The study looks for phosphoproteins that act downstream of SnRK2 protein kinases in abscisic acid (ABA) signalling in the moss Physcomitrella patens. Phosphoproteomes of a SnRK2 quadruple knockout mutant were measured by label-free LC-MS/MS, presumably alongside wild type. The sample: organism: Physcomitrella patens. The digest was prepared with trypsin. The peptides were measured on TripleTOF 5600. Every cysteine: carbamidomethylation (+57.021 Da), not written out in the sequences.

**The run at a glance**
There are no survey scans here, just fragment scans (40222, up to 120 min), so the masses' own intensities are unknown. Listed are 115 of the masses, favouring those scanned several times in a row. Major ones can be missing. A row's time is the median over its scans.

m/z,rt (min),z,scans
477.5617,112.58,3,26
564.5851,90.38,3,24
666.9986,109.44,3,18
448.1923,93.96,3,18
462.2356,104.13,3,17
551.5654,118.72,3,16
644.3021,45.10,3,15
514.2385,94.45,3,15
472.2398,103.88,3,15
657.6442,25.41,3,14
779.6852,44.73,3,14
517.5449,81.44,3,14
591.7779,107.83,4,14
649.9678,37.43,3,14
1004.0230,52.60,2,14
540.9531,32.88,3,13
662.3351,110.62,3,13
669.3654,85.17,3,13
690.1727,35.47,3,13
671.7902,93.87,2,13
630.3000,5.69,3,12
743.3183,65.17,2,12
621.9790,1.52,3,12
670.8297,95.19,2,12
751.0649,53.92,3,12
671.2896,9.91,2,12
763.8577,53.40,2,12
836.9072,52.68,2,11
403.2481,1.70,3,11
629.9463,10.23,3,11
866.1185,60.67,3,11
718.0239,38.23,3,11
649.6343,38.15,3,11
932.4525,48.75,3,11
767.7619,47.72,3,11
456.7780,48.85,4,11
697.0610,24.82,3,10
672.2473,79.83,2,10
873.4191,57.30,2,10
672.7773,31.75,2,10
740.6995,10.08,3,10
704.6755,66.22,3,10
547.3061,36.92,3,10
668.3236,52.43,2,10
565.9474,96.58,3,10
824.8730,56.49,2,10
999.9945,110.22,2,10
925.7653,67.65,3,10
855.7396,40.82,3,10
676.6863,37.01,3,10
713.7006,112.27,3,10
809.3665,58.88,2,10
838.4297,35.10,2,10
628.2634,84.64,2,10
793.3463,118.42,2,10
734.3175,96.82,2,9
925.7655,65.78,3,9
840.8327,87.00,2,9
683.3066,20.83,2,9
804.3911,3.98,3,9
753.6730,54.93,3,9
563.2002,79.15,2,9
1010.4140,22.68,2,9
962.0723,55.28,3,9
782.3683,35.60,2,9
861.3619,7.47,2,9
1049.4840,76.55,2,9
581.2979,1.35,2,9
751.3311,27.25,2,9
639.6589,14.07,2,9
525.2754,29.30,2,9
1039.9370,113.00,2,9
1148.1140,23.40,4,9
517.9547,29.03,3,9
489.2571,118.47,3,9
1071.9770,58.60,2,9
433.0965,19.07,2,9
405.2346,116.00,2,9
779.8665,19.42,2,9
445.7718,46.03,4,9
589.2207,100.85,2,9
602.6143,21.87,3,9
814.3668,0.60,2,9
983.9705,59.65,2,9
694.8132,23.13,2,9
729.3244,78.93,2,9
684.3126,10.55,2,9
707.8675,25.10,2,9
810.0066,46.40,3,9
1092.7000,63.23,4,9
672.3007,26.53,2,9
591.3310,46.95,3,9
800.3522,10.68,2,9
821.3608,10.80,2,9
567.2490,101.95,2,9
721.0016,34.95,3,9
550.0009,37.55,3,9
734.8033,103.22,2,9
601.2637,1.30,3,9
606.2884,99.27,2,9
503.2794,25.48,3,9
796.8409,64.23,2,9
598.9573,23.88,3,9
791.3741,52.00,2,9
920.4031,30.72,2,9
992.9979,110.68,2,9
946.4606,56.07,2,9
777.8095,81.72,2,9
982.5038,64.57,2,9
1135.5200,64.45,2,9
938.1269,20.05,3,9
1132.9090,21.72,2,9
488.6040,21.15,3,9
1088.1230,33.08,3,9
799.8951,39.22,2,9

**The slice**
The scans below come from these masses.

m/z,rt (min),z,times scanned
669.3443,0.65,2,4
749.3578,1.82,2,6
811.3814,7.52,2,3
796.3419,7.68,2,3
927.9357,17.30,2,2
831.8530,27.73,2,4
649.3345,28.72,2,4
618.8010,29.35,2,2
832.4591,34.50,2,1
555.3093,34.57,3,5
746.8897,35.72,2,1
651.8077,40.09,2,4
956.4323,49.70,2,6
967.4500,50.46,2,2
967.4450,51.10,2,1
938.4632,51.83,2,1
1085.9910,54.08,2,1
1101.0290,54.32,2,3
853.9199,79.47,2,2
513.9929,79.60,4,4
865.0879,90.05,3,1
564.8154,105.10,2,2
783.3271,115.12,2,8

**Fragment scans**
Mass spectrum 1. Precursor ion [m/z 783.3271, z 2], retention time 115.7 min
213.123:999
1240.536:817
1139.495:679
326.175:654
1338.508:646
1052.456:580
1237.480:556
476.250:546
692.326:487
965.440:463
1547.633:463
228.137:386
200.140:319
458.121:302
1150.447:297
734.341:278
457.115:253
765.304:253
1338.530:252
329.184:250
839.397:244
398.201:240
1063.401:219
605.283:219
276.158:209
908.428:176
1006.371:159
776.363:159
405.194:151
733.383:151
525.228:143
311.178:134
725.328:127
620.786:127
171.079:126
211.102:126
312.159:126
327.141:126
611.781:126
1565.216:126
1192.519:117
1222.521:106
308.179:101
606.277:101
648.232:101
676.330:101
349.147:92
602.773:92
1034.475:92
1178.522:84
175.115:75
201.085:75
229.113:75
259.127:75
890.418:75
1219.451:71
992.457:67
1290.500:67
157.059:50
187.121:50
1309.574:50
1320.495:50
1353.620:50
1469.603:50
Peak identities:
1139.50  y11-H3PO4
1237.48  y11
476.25  y4
692.33  y6
965.44  y9-H3PO4
228.14  b2
200.14  a2
1150.45  y10
734.34  precursor-H3PO4^2
1338.53  y12
329.18  b3
839.40  y7
398.20  b4-H2O
908.43  y8-H3PO4
776.36  b8-H3PO4
311.18  b3-H2O
620.79  y12-H3PO4^2
312.16  b3-NH3
1192.52  b12-H3PO4
1290.50  b12
1353.62  y13-H3PO4
Possible sequences: {"NLTSSGS(ph)FSEAETR": 0.99}

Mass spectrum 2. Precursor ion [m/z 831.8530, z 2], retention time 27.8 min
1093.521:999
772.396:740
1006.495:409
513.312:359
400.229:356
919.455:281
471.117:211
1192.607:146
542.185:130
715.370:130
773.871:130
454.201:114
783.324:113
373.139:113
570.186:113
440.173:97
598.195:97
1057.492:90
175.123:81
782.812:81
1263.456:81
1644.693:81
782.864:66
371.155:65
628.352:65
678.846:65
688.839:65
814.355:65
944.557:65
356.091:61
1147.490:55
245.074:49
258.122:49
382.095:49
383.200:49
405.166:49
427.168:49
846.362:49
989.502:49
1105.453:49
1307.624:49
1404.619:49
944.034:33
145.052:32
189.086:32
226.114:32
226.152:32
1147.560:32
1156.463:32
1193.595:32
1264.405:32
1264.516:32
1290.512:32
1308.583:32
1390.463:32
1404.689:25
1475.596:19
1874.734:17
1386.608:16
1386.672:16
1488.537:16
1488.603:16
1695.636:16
Peak identities:
1093.52  y10
772.40  y7
1006.50  y9
513.31  y4
400.23  y3
919.46  y8
471.12  b4
1192.61  y11
542.19  a5
715.37  y6
373.14  b4-H3PO4
570.19  b5
1263.46  b12
782.86  precursor-H3PO4^2
628.35  y5
688.84  y13-H3PO4^2
356.09  b3
383.20  y3-NH3
1307.62  y12
189.09  b2
1488.60  b14
Possible sequences: {"TSS(ph)DVSSFGSDLPQR": 0.75, "TS(ph)SDVSSFGSDLPQR": 0.10, "T(ph)SSDVSSFGSDLPQR": 0.10}
Positional isomers that this scan does not fully resolve.

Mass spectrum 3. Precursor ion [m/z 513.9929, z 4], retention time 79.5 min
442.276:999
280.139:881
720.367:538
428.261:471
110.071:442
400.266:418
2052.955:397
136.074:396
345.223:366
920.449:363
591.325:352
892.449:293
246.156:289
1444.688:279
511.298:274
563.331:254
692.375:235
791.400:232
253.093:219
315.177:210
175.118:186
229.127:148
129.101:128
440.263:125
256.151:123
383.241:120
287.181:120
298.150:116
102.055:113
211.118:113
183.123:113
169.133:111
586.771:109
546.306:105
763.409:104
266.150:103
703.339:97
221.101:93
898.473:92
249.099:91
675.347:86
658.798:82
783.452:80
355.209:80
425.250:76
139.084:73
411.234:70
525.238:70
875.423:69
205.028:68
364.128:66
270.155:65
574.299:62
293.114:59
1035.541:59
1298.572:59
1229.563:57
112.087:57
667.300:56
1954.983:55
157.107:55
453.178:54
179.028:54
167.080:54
Peak identities:
442.28  y4
720.37  b6
428.26  b4
110.07  imm(H)
400.27  a4
2052.96  precursor
136.07  imm(Y)
345.22  y3
920.45  b8
591.33  b5
892.45  a8
246.16  y2
1444.69  b13
511.30  y5-H3PO4
563.33  a5
692.38  a6
791.40  b7
253.09  int(HD)
315.18  b3
175.12  y1
229.13  y2-NH3
256.15  y5-H3PO4^2
287.18  a3
298.15  b3-NH3
102.06  imm(E)
211.12  b2-NH3
586.77  b10^2
763.41  a7
703.34  b6-NH3
898.47  y9-H3PO4
658.80  b12^2
783.45  y8-H3PO4
425.25  y4-NH3
411.23  b4-NH3
364.13  int(S(ph)PV)
574.30  b5-NH3
293.11  int(YE)
1035.54  y10-H3PO4
1298.57  b12-H2O
1229.56  b11
112.09  imm(R-NH3)
667.30  y12^2
157.11  y1-H2O
Possible sequences: {"RASLYEAEHDGSKS(ph)PVAR": 0.99}

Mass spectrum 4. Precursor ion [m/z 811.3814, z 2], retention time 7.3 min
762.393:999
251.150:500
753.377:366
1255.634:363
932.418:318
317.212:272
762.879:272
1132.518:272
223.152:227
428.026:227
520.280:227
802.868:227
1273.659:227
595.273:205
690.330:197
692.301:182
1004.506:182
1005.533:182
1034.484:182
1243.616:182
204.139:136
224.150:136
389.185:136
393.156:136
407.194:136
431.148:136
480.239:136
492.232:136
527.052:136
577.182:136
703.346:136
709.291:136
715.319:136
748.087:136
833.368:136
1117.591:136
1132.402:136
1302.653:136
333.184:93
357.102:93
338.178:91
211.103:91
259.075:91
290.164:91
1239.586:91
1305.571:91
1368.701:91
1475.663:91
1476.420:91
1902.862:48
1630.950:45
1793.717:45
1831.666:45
Peak identities:
762.39  precursor-H3PO4^2
251.15  b2
932.42  b8
317.21  y3
223.15  a2
520.28  b5-H3PO4
802.87  precursor-NH3^2
1273.66  y13-H3PO4
690.33  y7
1004.51  y10
833.37  b7
1117.59  y11
338.18  b3
1305.57  b12
1475.66  b14
Possible sequences: {"HLSS(ph)LSQVGNSDIGK": 0.85, "HLS(ph)SLSQVGNSDIGK": 0.10}
Positional isomers that this scan does not fully resolve.

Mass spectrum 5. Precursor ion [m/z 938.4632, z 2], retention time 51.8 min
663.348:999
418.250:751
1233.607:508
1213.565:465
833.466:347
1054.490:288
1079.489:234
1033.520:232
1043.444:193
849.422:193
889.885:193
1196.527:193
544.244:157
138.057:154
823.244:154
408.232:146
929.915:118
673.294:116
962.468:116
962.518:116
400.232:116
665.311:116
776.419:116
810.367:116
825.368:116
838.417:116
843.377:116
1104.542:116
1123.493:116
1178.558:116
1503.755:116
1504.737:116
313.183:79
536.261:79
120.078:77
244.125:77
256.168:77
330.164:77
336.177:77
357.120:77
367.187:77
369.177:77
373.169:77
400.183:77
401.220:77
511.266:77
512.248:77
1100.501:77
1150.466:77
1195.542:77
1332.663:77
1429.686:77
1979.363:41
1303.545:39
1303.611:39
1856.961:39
Peak identities:
663.35  y6
1233.61  y12
1213.57  b13
833.47  y8
1033.52  y10
1043.44  b11
1196.53  b13-NH3
544.24  b6
408.23  y3
776.42  y7
825.37  b9-H2O
843.38  b9
1503.76  y15
120.08  imm(F)
244.13  b3
373.17  b4
400.18  int(VEGN)
1100.50  b12
1195.54  b13-H2O
1332.66  y13
1429.69  y14-NH3
Possible sequences: {"GSVEGNVEAAEGLPGTFNK": 0.90}

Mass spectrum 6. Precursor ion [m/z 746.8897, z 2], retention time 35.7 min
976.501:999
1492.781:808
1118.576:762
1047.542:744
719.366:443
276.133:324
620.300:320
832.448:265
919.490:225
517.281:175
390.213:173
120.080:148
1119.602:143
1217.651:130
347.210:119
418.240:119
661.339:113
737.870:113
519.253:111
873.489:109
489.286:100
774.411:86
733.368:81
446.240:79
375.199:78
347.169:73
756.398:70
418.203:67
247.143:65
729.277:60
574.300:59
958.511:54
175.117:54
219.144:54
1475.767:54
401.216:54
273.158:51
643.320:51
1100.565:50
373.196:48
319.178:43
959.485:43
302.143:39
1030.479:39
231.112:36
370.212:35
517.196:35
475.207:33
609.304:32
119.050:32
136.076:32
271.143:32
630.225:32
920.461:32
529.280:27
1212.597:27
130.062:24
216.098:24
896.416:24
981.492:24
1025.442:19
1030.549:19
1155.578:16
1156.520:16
Peak identities:
976.50  y9
1492.78  precursor
1118.58  y11
1047.54  y10
719.37  y6
276.13  b3
620.30  y5
832.45  y7
919.49  y8
517.28  b6
390.21  y3
120.08  imm(F)
1217.65  y12
347.21  a4
661.34  b8
519.25  y4
873.49  b10
489.29  a6
774.41  b9
446.24  b5
375.20  b4
756.40  b9-H2O
247.14  int(FV)
574.30  b7
958.51  y9-H2O
175.12  y1
643.32  b8-H2O
1100.57  y11-H2O
959.49  y9-NH3
216.10  int(NT)
Possible sequences: {"GAFVAAGSLVTENTR": 0.99}

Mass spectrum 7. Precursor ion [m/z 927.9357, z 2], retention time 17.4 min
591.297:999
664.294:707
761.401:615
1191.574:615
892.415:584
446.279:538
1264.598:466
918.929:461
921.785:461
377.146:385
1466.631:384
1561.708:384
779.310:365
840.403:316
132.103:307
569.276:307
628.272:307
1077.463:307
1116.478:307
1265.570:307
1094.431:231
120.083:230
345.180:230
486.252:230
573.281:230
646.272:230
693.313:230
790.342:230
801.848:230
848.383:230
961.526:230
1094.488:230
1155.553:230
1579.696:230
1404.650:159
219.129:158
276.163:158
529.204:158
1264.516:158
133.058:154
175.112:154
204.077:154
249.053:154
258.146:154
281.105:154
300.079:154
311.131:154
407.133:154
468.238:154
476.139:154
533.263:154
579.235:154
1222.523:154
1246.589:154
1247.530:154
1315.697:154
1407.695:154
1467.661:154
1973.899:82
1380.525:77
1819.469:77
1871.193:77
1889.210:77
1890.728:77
Peak identities:
591.30  y6
664.29  b6
761.40  y8
1191.57  y12
918.93  precursor-H2O^2
377.15  b3
1466.63  b14
1561.71  b15-H2O
779.31  b7
132.10  y1
120.08  imm(F)
573.28  y6-H2O
646.27  b6-H2O
961.53  y10
1579.70  b15
258.15  y3-H2O
1247.53  b12-NH3
Possible sequences: {"NDFSTVDDSLGIDSLGSL": 0.99}

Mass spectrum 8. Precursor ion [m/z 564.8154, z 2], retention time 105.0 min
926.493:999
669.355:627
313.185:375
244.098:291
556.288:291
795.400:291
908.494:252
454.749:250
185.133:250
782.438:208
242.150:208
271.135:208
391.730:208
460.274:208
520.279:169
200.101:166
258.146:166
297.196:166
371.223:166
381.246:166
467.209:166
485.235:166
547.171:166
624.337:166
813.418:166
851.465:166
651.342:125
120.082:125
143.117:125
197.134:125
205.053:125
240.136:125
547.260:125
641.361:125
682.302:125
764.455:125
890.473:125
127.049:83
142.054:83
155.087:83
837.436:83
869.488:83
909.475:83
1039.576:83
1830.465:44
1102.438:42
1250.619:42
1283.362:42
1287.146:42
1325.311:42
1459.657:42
Peak identities:
926.49  b11
669.36  b8
313.19  b4
908.49  b11-H2O
782.44  b9
242.15  b3
460.27  y5
200.10  int(AGA)
258.15  int(LSG)
851.47  b10-H2O
651.34  b8-H2O
240.14  int(LSG-H2O)
641.36  a8
1039.58  b12
Possible sequences: {"LAGAAGDILSGLA": 0.99}

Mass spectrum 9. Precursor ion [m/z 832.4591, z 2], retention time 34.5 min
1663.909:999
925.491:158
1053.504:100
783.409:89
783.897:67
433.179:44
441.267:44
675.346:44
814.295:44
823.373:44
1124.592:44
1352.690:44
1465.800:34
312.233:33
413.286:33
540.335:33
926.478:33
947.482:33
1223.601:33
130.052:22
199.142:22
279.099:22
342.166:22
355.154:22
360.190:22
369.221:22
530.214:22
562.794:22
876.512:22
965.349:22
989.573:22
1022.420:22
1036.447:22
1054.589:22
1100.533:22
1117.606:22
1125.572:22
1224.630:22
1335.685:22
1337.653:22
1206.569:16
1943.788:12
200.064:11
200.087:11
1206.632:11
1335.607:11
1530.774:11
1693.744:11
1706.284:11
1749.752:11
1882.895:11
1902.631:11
Peak identities:
1663.91  precursor
925.49  y8
441.27  b4
675.35  y6
1124.59  y10
1352.69  y12
1465.80  y13
312.23  b3
540.34  b5
199.14  b2
562.79  y10^2
989.57  b9
1335.69  y12-NH3
1206.63  y11-NH3
Possible sequences: {"VVLEVAQHLGENTVR": 0.90}

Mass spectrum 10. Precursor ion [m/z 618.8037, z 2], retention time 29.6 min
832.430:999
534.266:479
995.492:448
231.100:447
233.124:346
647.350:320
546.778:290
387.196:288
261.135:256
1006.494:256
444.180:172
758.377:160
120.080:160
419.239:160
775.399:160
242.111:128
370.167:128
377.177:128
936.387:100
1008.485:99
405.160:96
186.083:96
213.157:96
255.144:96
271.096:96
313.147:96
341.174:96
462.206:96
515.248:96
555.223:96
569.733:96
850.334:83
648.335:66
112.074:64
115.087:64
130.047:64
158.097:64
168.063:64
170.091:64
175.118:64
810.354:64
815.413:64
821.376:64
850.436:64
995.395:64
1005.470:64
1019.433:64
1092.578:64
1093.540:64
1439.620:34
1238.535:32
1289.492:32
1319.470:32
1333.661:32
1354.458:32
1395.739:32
Peak identities:
832.43  y7
534.27  y4
995.49  y8
231.10  y2
647.35  y5
546.78  y9^2
387.20  y3
1006.49  b9
444.18  b5-H2O
758.38  y6-NH3
120.08  imm(F)
775.40  y6
242.11  b3
370.17  y3-NH3
462.21  b5
815.41  y7-NH3
Possible sequences: {"SGPYGQIFRPD": 0.99}

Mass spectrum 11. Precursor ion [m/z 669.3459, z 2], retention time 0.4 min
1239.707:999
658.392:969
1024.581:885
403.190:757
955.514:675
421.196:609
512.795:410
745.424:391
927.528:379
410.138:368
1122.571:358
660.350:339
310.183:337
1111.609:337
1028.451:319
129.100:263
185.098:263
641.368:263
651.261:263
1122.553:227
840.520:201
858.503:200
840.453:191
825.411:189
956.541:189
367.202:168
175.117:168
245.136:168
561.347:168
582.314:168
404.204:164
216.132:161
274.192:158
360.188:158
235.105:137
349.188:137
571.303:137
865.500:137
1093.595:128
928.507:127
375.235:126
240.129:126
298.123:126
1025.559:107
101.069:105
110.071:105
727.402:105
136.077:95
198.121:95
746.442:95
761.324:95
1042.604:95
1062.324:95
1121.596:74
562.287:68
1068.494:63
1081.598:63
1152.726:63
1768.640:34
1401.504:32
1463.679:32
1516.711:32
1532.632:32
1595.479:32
Peak identities:
658.39  y6
1024.58  y10-H3PO4
512.80  y10-H3PO4^2
745.42  y7
927.53  y9-H3PO4
660.35  precursor-H2O^2
1111.61  y11-H3PO4
641.37  y6-NH3
1122.55  y10
858.50  y8
175.12  y1
561.35  y5
582.31  b6-H3PO4
216.13  b2
375.24  y3
727.40  y7-H2O
198.12  b2-H2O
Possible sequences: {"KSPS(ph)ISPSVSLR": 0.98}

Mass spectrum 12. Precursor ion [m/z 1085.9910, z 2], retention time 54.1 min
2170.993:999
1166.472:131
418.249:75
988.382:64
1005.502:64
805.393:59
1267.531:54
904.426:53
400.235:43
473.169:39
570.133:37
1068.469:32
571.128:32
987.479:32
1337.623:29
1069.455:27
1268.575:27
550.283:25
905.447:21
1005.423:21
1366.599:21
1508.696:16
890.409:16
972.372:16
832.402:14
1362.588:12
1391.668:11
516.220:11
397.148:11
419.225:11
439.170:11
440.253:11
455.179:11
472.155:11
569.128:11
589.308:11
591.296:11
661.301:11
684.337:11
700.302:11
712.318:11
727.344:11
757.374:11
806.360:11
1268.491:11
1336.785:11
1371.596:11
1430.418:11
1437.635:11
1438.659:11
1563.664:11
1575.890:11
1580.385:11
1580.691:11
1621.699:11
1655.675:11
Peak identities:
1166.47  y10
1005.50  b10
805.39  y7
1267.53  y11
904.43  b9
987.48  b10-H2O
1069.46  y9
1366.60  b13
1508.70  y14
972.37  y8
1437.64  y13
Possible sequences: {"FLSDAEAAVTPPS(ph)PSYGPER": 0.85, "none of these": 0.15}

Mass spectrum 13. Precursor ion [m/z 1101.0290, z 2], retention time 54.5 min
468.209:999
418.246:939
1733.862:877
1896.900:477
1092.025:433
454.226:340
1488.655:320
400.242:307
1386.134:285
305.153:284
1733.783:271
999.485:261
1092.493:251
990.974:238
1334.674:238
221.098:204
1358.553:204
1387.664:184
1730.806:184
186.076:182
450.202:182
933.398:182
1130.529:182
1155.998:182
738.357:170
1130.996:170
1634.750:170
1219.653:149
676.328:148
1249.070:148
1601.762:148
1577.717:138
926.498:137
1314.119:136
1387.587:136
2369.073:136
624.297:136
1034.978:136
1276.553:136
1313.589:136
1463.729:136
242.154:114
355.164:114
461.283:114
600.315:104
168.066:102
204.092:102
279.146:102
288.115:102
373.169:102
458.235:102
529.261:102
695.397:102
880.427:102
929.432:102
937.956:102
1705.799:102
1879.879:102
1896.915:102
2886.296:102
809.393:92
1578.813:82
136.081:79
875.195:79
Peak identities:
468.21  y4
1733.86  b17
1092.03  precursor-H2O^2
454.23  b5-H2O
1488.66  y14
999.49  b19^2
1092.49  precursor-NH3^2
990.97  b19-NH3^2
1334.67  b13
450.20  y4-H2O
1634.75  b16
1219.65  b12
1601.76  y15
926.50  b9
624.30  y6
1463.73  b14
355.16  b4-H2O
288.12  y3-NH3
373.17  b4
1879.88  b18-NH3
1896.92  b18
809.39  b16-NH3^2
Possible sequences: {"DVASVQLNVGHVDENGVYTGQ": 0.99}

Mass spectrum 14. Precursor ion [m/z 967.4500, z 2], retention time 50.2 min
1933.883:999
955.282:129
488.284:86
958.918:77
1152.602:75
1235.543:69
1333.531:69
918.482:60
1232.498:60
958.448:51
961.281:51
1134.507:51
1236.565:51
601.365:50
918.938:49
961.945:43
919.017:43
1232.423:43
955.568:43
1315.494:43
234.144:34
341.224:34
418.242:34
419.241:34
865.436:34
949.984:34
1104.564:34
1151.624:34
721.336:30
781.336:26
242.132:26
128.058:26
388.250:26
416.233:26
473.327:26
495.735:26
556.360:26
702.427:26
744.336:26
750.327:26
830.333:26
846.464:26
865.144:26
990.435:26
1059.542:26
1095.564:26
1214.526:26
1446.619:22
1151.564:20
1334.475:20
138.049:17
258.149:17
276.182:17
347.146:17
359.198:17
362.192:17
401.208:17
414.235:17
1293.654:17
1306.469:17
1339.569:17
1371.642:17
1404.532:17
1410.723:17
Peak identities:
488.28  b4
958.92  precursor-NH3^2
1235.54  y15-H3PO4
1333.53  y15
1232.50  y14
958.45  precursor-H2O^2
1134.51  y14-H3PO4
601.37  b5
1315.49  y15-H2O
234.14  y2
341.22  b3
1104.56  b12
495.74  y12-H3PO4^2
702.43  b6
830.33  y8
846.46  b8
990.44  y12-H3PO4
1446.62  y16
Possible sequences: {"VLQFITGSGGGSSGDS(ph)GISK": 0.50, "VLQFITGSGGGSS(ph)GDSGISK": 0.25, "VLQFITGSGGGSSGDSGIS(ph)K": 0.10}
Positional isomers that this scan does not fully resolve.

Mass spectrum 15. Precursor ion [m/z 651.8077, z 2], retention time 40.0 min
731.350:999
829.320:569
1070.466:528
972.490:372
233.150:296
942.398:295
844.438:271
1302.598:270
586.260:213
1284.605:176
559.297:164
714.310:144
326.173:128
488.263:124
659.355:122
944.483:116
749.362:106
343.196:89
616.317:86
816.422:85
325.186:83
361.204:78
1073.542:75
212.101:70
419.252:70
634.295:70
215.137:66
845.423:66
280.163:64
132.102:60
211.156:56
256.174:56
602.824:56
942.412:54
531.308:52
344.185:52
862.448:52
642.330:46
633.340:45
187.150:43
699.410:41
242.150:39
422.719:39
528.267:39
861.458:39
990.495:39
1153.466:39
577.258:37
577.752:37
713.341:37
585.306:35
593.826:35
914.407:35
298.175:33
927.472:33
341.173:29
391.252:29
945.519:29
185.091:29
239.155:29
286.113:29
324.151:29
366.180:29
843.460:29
Peak identities:
731.35  b7-H3PO4
829.32  b7
1070.47  b9
972.49  b9-H3PO4
233.15  y2
844.44  b8-H3PO4
586.26  b10^2
559.30  b5-H3PO4
714.31  b6
488.26  b4-H3PO4
343.20  y3-H2O
616.32  b6-H3PO4
361.20  y3
1073.54  b10-H3PO4
215.14  y2-H2O
132.10  y1
256.17  b2
602.82  precursor-H3PO4^2
942.41  b8
344.19  y3-NH3
242.15  int(IQ)
422.72  b8-H3PO4^2
577.26  b10-H2O^2
577.75  b10-NH3^2
914.41  a8
391.25  a3
366.18  b7-H3PO4^2
Possible sequences: {"RVYS(ph)AGDIQTL": 0.99}

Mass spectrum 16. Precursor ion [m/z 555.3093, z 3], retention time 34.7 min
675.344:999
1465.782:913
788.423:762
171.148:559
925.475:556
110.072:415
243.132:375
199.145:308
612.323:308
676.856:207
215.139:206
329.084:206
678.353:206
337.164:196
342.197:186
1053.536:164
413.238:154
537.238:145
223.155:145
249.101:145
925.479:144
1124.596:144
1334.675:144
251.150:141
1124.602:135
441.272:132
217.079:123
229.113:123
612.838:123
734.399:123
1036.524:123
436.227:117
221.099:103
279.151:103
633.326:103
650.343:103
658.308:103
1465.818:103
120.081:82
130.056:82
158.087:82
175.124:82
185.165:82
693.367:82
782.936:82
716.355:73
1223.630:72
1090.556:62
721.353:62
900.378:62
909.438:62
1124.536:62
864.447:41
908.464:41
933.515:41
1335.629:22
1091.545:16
The same neutral mass as scan 9, at another charge and at about the same time. The peaks in common include scan 9's b2, b4, y6, y8, y10 and y13.
Peak identities:
675.34  y6
1465.78  y13
788.42  y7
171.15  a2
110.07  imm(H)
199.15  b2
612.32  y11^2
676.86  y12^2
337.16  int(AQH)
1053.54  y9
413.24  int(LEVA)
223.16  int(HL-CO)
925.48  y8
1124.60  y10
1334.68  y12-H2O
251.15  int(HL)
441.27  b4
1036.52  y9-NH3
658.31  y6-NH3
782.94  y14^2
1223.63  y11
908.46  y8-NH3
Possible sequences: {"VVLEVAQHLGENTVR": 0.99}

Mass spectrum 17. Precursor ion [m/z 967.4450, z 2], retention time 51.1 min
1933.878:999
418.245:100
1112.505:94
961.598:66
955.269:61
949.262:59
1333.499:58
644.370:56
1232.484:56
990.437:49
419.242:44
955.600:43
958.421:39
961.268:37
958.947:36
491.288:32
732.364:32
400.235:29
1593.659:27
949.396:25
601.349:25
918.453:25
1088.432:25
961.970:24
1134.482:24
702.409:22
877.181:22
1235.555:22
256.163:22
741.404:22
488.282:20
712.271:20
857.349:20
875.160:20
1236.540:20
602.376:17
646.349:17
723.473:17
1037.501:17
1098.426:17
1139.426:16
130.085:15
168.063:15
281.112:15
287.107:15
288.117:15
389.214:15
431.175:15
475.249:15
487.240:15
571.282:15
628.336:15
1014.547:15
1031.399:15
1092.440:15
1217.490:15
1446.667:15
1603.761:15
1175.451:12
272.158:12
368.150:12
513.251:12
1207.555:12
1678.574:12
Peak identities:
1933.88  precursor
1333.50  y15
1232.48  y14
990.44  y12-H3PO4
958.42  precursor-H2O^2
958.95  precursor-NH3^2
491.29  y5
732.36  y8-H3PO4
1593.66  y17
918.45  precursor-H3PO4^2
1088.43  y12
1134.48  y14-H3PO4
702.41  b6
1235.56  y15-H3PO4
488.28  b4
130.09  y1-NH3
1031.40  y11
1175.45  y13
Possible sequences: {"VLQFITGSGGGSS(ph)GDSGISK": 0.35, "VLQFITGSGGGS(ph)SGDSGISK": 0.35, "VLQFITGSGGGSSGDSGIS(ph)K": 0.10, "VLQFITGSGGGSSGDS(ph)GISK": 0.10}
Positional isomers that this scan does not fully resolve.

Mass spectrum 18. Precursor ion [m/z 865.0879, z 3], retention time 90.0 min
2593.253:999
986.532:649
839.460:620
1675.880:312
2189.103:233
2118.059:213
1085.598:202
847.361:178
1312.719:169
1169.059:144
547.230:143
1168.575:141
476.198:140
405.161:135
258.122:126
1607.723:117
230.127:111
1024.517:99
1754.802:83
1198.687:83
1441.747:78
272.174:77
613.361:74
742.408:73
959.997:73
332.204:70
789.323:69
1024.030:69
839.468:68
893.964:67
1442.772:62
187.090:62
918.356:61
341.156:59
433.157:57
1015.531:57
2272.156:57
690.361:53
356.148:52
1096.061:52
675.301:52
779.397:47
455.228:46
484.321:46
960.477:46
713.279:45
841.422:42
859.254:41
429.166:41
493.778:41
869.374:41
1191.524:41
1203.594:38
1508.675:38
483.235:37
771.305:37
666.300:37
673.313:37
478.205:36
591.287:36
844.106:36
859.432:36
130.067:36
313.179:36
Peak identities:
2593.25  precursor
986.53  y8
839.46  y7
1675.88  y14
2189.10  y19
2118.06  y18
1085.60  y9
1312.72  y11
547.23  b5
1168.58  y20^2
476.20  b4
405.16  b3
258.12  b2
1607.72  b14
230.13  a2
1754.80  b15
1198.69  y10
1441.75  y12
272.17  y2
613.36  y5
742.41  y6
960.00  y16^2
1024.03  y17^2
893.96  y15-NH3^2
690.36  int(PHENLV)
356.15  int(PEE)
675.30  b6
484.32  y4
493.78  y8^2
869.37  b15-NH3^2
1508.68  b13
483.24  b5-CH4SO
478.21  int(DQPH)
591.29  int(PHENL)
Possible sequences: {"AWM(ox)AAQDQPHENLVFPEEVLPR": 0.99}

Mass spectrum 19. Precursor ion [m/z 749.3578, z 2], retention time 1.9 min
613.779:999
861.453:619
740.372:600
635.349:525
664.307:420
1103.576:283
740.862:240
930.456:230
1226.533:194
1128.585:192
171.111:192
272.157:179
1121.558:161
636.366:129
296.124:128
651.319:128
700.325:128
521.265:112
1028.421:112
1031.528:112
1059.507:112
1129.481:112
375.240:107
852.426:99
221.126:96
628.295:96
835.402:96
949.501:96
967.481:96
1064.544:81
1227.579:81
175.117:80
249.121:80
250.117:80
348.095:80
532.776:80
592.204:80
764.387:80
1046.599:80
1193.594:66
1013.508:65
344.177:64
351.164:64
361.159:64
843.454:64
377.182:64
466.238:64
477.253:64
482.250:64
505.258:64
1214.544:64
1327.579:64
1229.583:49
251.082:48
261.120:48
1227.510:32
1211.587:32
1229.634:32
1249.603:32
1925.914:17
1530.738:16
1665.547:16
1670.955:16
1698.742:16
Peak identities:
613.78  y10^2
861.45  y7
635.35  y5
664.31  y11^2
930.46  y8-H3PO4
1226.53  y10
171.11  b2
272.16  b3
521.27  y4-NH3
1028.42  y8
1031.53  y9-H3PO4
1129.48  y9
375.24  y3
175.12  y1
764.39  y6
1327.58  y11
1229.58  y11-H3PO4
261.12  int(PY)
Possible sequences: {"AVTPTS(ph)PEPYTVR": 0.90}

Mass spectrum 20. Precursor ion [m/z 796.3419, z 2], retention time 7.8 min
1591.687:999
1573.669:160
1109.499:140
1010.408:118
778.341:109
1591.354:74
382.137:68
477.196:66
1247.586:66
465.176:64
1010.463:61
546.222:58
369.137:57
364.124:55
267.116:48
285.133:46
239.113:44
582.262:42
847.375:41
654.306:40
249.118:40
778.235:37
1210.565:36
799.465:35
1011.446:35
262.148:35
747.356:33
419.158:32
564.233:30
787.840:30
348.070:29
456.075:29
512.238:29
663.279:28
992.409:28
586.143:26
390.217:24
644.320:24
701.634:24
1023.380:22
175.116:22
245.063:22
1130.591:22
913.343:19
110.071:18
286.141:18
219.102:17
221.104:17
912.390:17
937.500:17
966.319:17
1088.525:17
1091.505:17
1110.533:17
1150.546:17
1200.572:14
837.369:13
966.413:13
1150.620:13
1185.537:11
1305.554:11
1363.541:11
Peak identities:
1591.69  precursor
1109.50  y8
382.14  b3
465.18  b4-H2O
364.12  b3-H2O
582.26  b5
847.38  y6
1210.57  y9
262.15  y2
747.36  precursor-H3PO4^2
564.23  b5-H2O
787.84  precursor-NH3^2
992.41  y7-H2O
390.22  y3
175.12  y1
110.07  imm(H)
1091.51  y8-H2O
Possible sequences: {"EDHTVYTY(ph)IQSR": 0.95}

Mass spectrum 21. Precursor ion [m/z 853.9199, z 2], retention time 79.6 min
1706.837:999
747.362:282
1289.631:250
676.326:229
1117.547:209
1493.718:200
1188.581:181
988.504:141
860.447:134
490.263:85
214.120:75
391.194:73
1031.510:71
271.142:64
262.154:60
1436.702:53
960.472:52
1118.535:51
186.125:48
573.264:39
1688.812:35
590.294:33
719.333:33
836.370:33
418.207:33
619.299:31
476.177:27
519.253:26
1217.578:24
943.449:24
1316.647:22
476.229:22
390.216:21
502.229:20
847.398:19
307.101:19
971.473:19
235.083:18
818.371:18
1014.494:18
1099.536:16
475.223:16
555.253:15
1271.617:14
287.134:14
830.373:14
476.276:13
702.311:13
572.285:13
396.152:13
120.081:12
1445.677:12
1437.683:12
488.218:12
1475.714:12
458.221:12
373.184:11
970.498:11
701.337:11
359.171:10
Peak identities:
1706.84  precursor
747.36  y7
1289.63  y12
676.33  y6
1117.55  y10
1493.72  y14
1188.58  y11
988.50  y9
860.45  y8
490.26  y4
214.12  b2
391.19  y3
1031.51  b10
271.14  b3
262.15  y2
1436.70  y13
960.47  b9
186.13  a2
573.26  b6-NH3
590.29  b6
719.33  b7
418.21  b4
619.30  y5
519.25  b5
1217.58  b12
943.45  b9-NH3
1316.65  b13
390.22  a4
502.23  b5-NH3
847.40  b8
971.47  y9-NH3
1014.49  b10-NH3
1099.54  y10-H2O
1271.62  y12-H2O
830.37  b8-NH3
702.31  b7-NH3
572.29  b6-H2O
120.08  imm(F)
1445.68  b14
1475.71  y14-H2O
373.18  y3-H2O
970.50  y9-H2O
Possible sequences: {"NVGFTAEQLAGEVESR": 0.99}

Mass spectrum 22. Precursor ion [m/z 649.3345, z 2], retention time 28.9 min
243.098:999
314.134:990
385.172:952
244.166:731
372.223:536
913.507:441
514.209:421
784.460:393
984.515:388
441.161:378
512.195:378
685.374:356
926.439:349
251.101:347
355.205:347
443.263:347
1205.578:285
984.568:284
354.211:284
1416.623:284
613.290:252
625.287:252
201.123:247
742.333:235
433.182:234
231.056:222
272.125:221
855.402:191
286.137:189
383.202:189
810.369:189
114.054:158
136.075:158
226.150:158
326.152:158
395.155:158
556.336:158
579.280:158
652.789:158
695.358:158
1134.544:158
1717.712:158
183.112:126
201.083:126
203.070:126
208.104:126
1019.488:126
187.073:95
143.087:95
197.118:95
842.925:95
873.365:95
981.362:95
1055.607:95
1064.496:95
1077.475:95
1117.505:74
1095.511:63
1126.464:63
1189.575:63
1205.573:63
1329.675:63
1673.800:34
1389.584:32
Peak identities:
243.10  b2
314.13  b3
385.17  b4
244.17  y2
372.22  y3
913.51  y8
514.21  b5
784.46  y7
926.44  b9
443.26  y4
354.21  y3-H2O
613.29  b6
742.33  b7
272.13  int(EAA)
855.40  b8
286.14  a3
114.05  b1
556.34  y5
1134.54  b11-NH3
Possible sequences: {"(ac)-AEAAEVEIAQPK": 0.99}

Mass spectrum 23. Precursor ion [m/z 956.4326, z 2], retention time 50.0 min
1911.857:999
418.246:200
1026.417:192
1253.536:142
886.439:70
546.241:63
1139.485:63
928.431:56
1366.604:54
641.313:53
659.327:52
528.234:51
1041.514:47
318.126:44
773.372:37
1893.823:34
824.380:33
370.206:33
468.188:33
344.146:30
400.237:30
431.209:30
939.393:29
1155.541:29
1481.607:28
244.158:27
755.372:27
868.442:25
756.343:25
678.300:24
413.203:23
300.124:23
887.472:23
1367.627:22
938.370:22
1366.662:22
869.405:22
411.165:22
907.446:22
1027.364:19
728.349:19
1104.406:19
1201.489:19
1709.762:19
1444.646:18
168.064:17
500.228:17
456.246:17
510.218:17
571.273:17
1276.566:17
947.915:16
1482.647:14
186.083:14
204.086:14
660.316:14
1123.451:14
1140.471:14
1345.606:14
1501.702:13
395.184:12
Peak identities:
1911.86  precursor
1026.42  y9
1253.54  y11
886.44  b8
546.24  b5
1139.49  y10
928.43  y9-H3PO4
1366.60  y12
641.31  b6-H2O
659.33  b6
528.23  b5-H2O
1041.51  y10-H3PO4
318.13  b3
773.37  b7
370.21  y4-H3PO4
468.19  y4
344.15  int(DLD)
431.21  b4
939.39  y8
1155.54  y11-H3PO4
755.37  b7-H2O
868.44  b8-H2O
756.34  b7-NH3
413.20  b4-H2O
300.12  b3-H2O
411.17  y3
907.45  precursor-H3PO4^2
1709.76  y15
456.25  int(LDLN)
947.92  precursor-NH3^2
1345.61  b12
1501.70  b14
Possible sequences: {"TTDLDLNISDEQVGS(ph)PK": 0.99}

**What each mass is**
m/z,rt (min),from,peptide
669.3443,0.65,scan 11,KSPS(ph)ISPSVSLR
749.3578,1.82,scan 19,AVTPTS(ph)PEPYTVR
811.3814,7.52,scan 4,HLSS(ph)LSQVGNSDIGK (site uncertain)
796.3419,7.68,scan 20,EDHTVYTY(ph)IQSR
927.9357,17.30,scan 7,NDFSTVDDSLGIDSLGSL
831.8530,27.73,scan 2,TSS(ph)DVSSFGSDLPQR (site uncertain)
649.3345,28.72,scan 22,(ac)-AEAAEVEIAQPK
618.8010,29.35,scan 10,SGPYGQIFRPD
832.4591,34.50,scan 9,VVLEVAQHLGENTVR
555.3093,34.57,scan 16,VVLEVAQHLGENTVR
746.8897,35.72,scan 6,GAFVAAGSLVTENTR
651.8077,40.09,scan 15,RVYS(ph)AGDIQTL
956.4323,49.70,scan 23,TTDLDLNISDEQVGS(ph)PK
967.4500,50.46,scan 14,VLQFITGSGGGSSGDS(ph)GISK (site uncertain)
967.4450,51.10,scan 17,VLQFITGSGGGSS(ph)GDSGISK (site uncertain)
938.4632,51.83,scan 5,GSVEGNVEAAEGLPGTFNK
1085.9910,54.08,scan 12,FLSDAEAAVTPPS(ph)PSYGPER
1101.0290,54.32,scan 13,DVASVQLNVGHVDENGVYTGQ
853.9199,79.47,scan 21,NVGFTAEQLAGEVESR
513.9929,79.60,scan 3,RASLYEAEHDGSKS(ph)PVAR
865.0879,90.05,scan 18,AWM(ox)AAQDQPHENLVFPEEVLPR
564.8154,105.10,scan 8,LAGAAGDILSGLA
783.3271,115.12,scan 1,NLTSSGS(ph)FSEAETR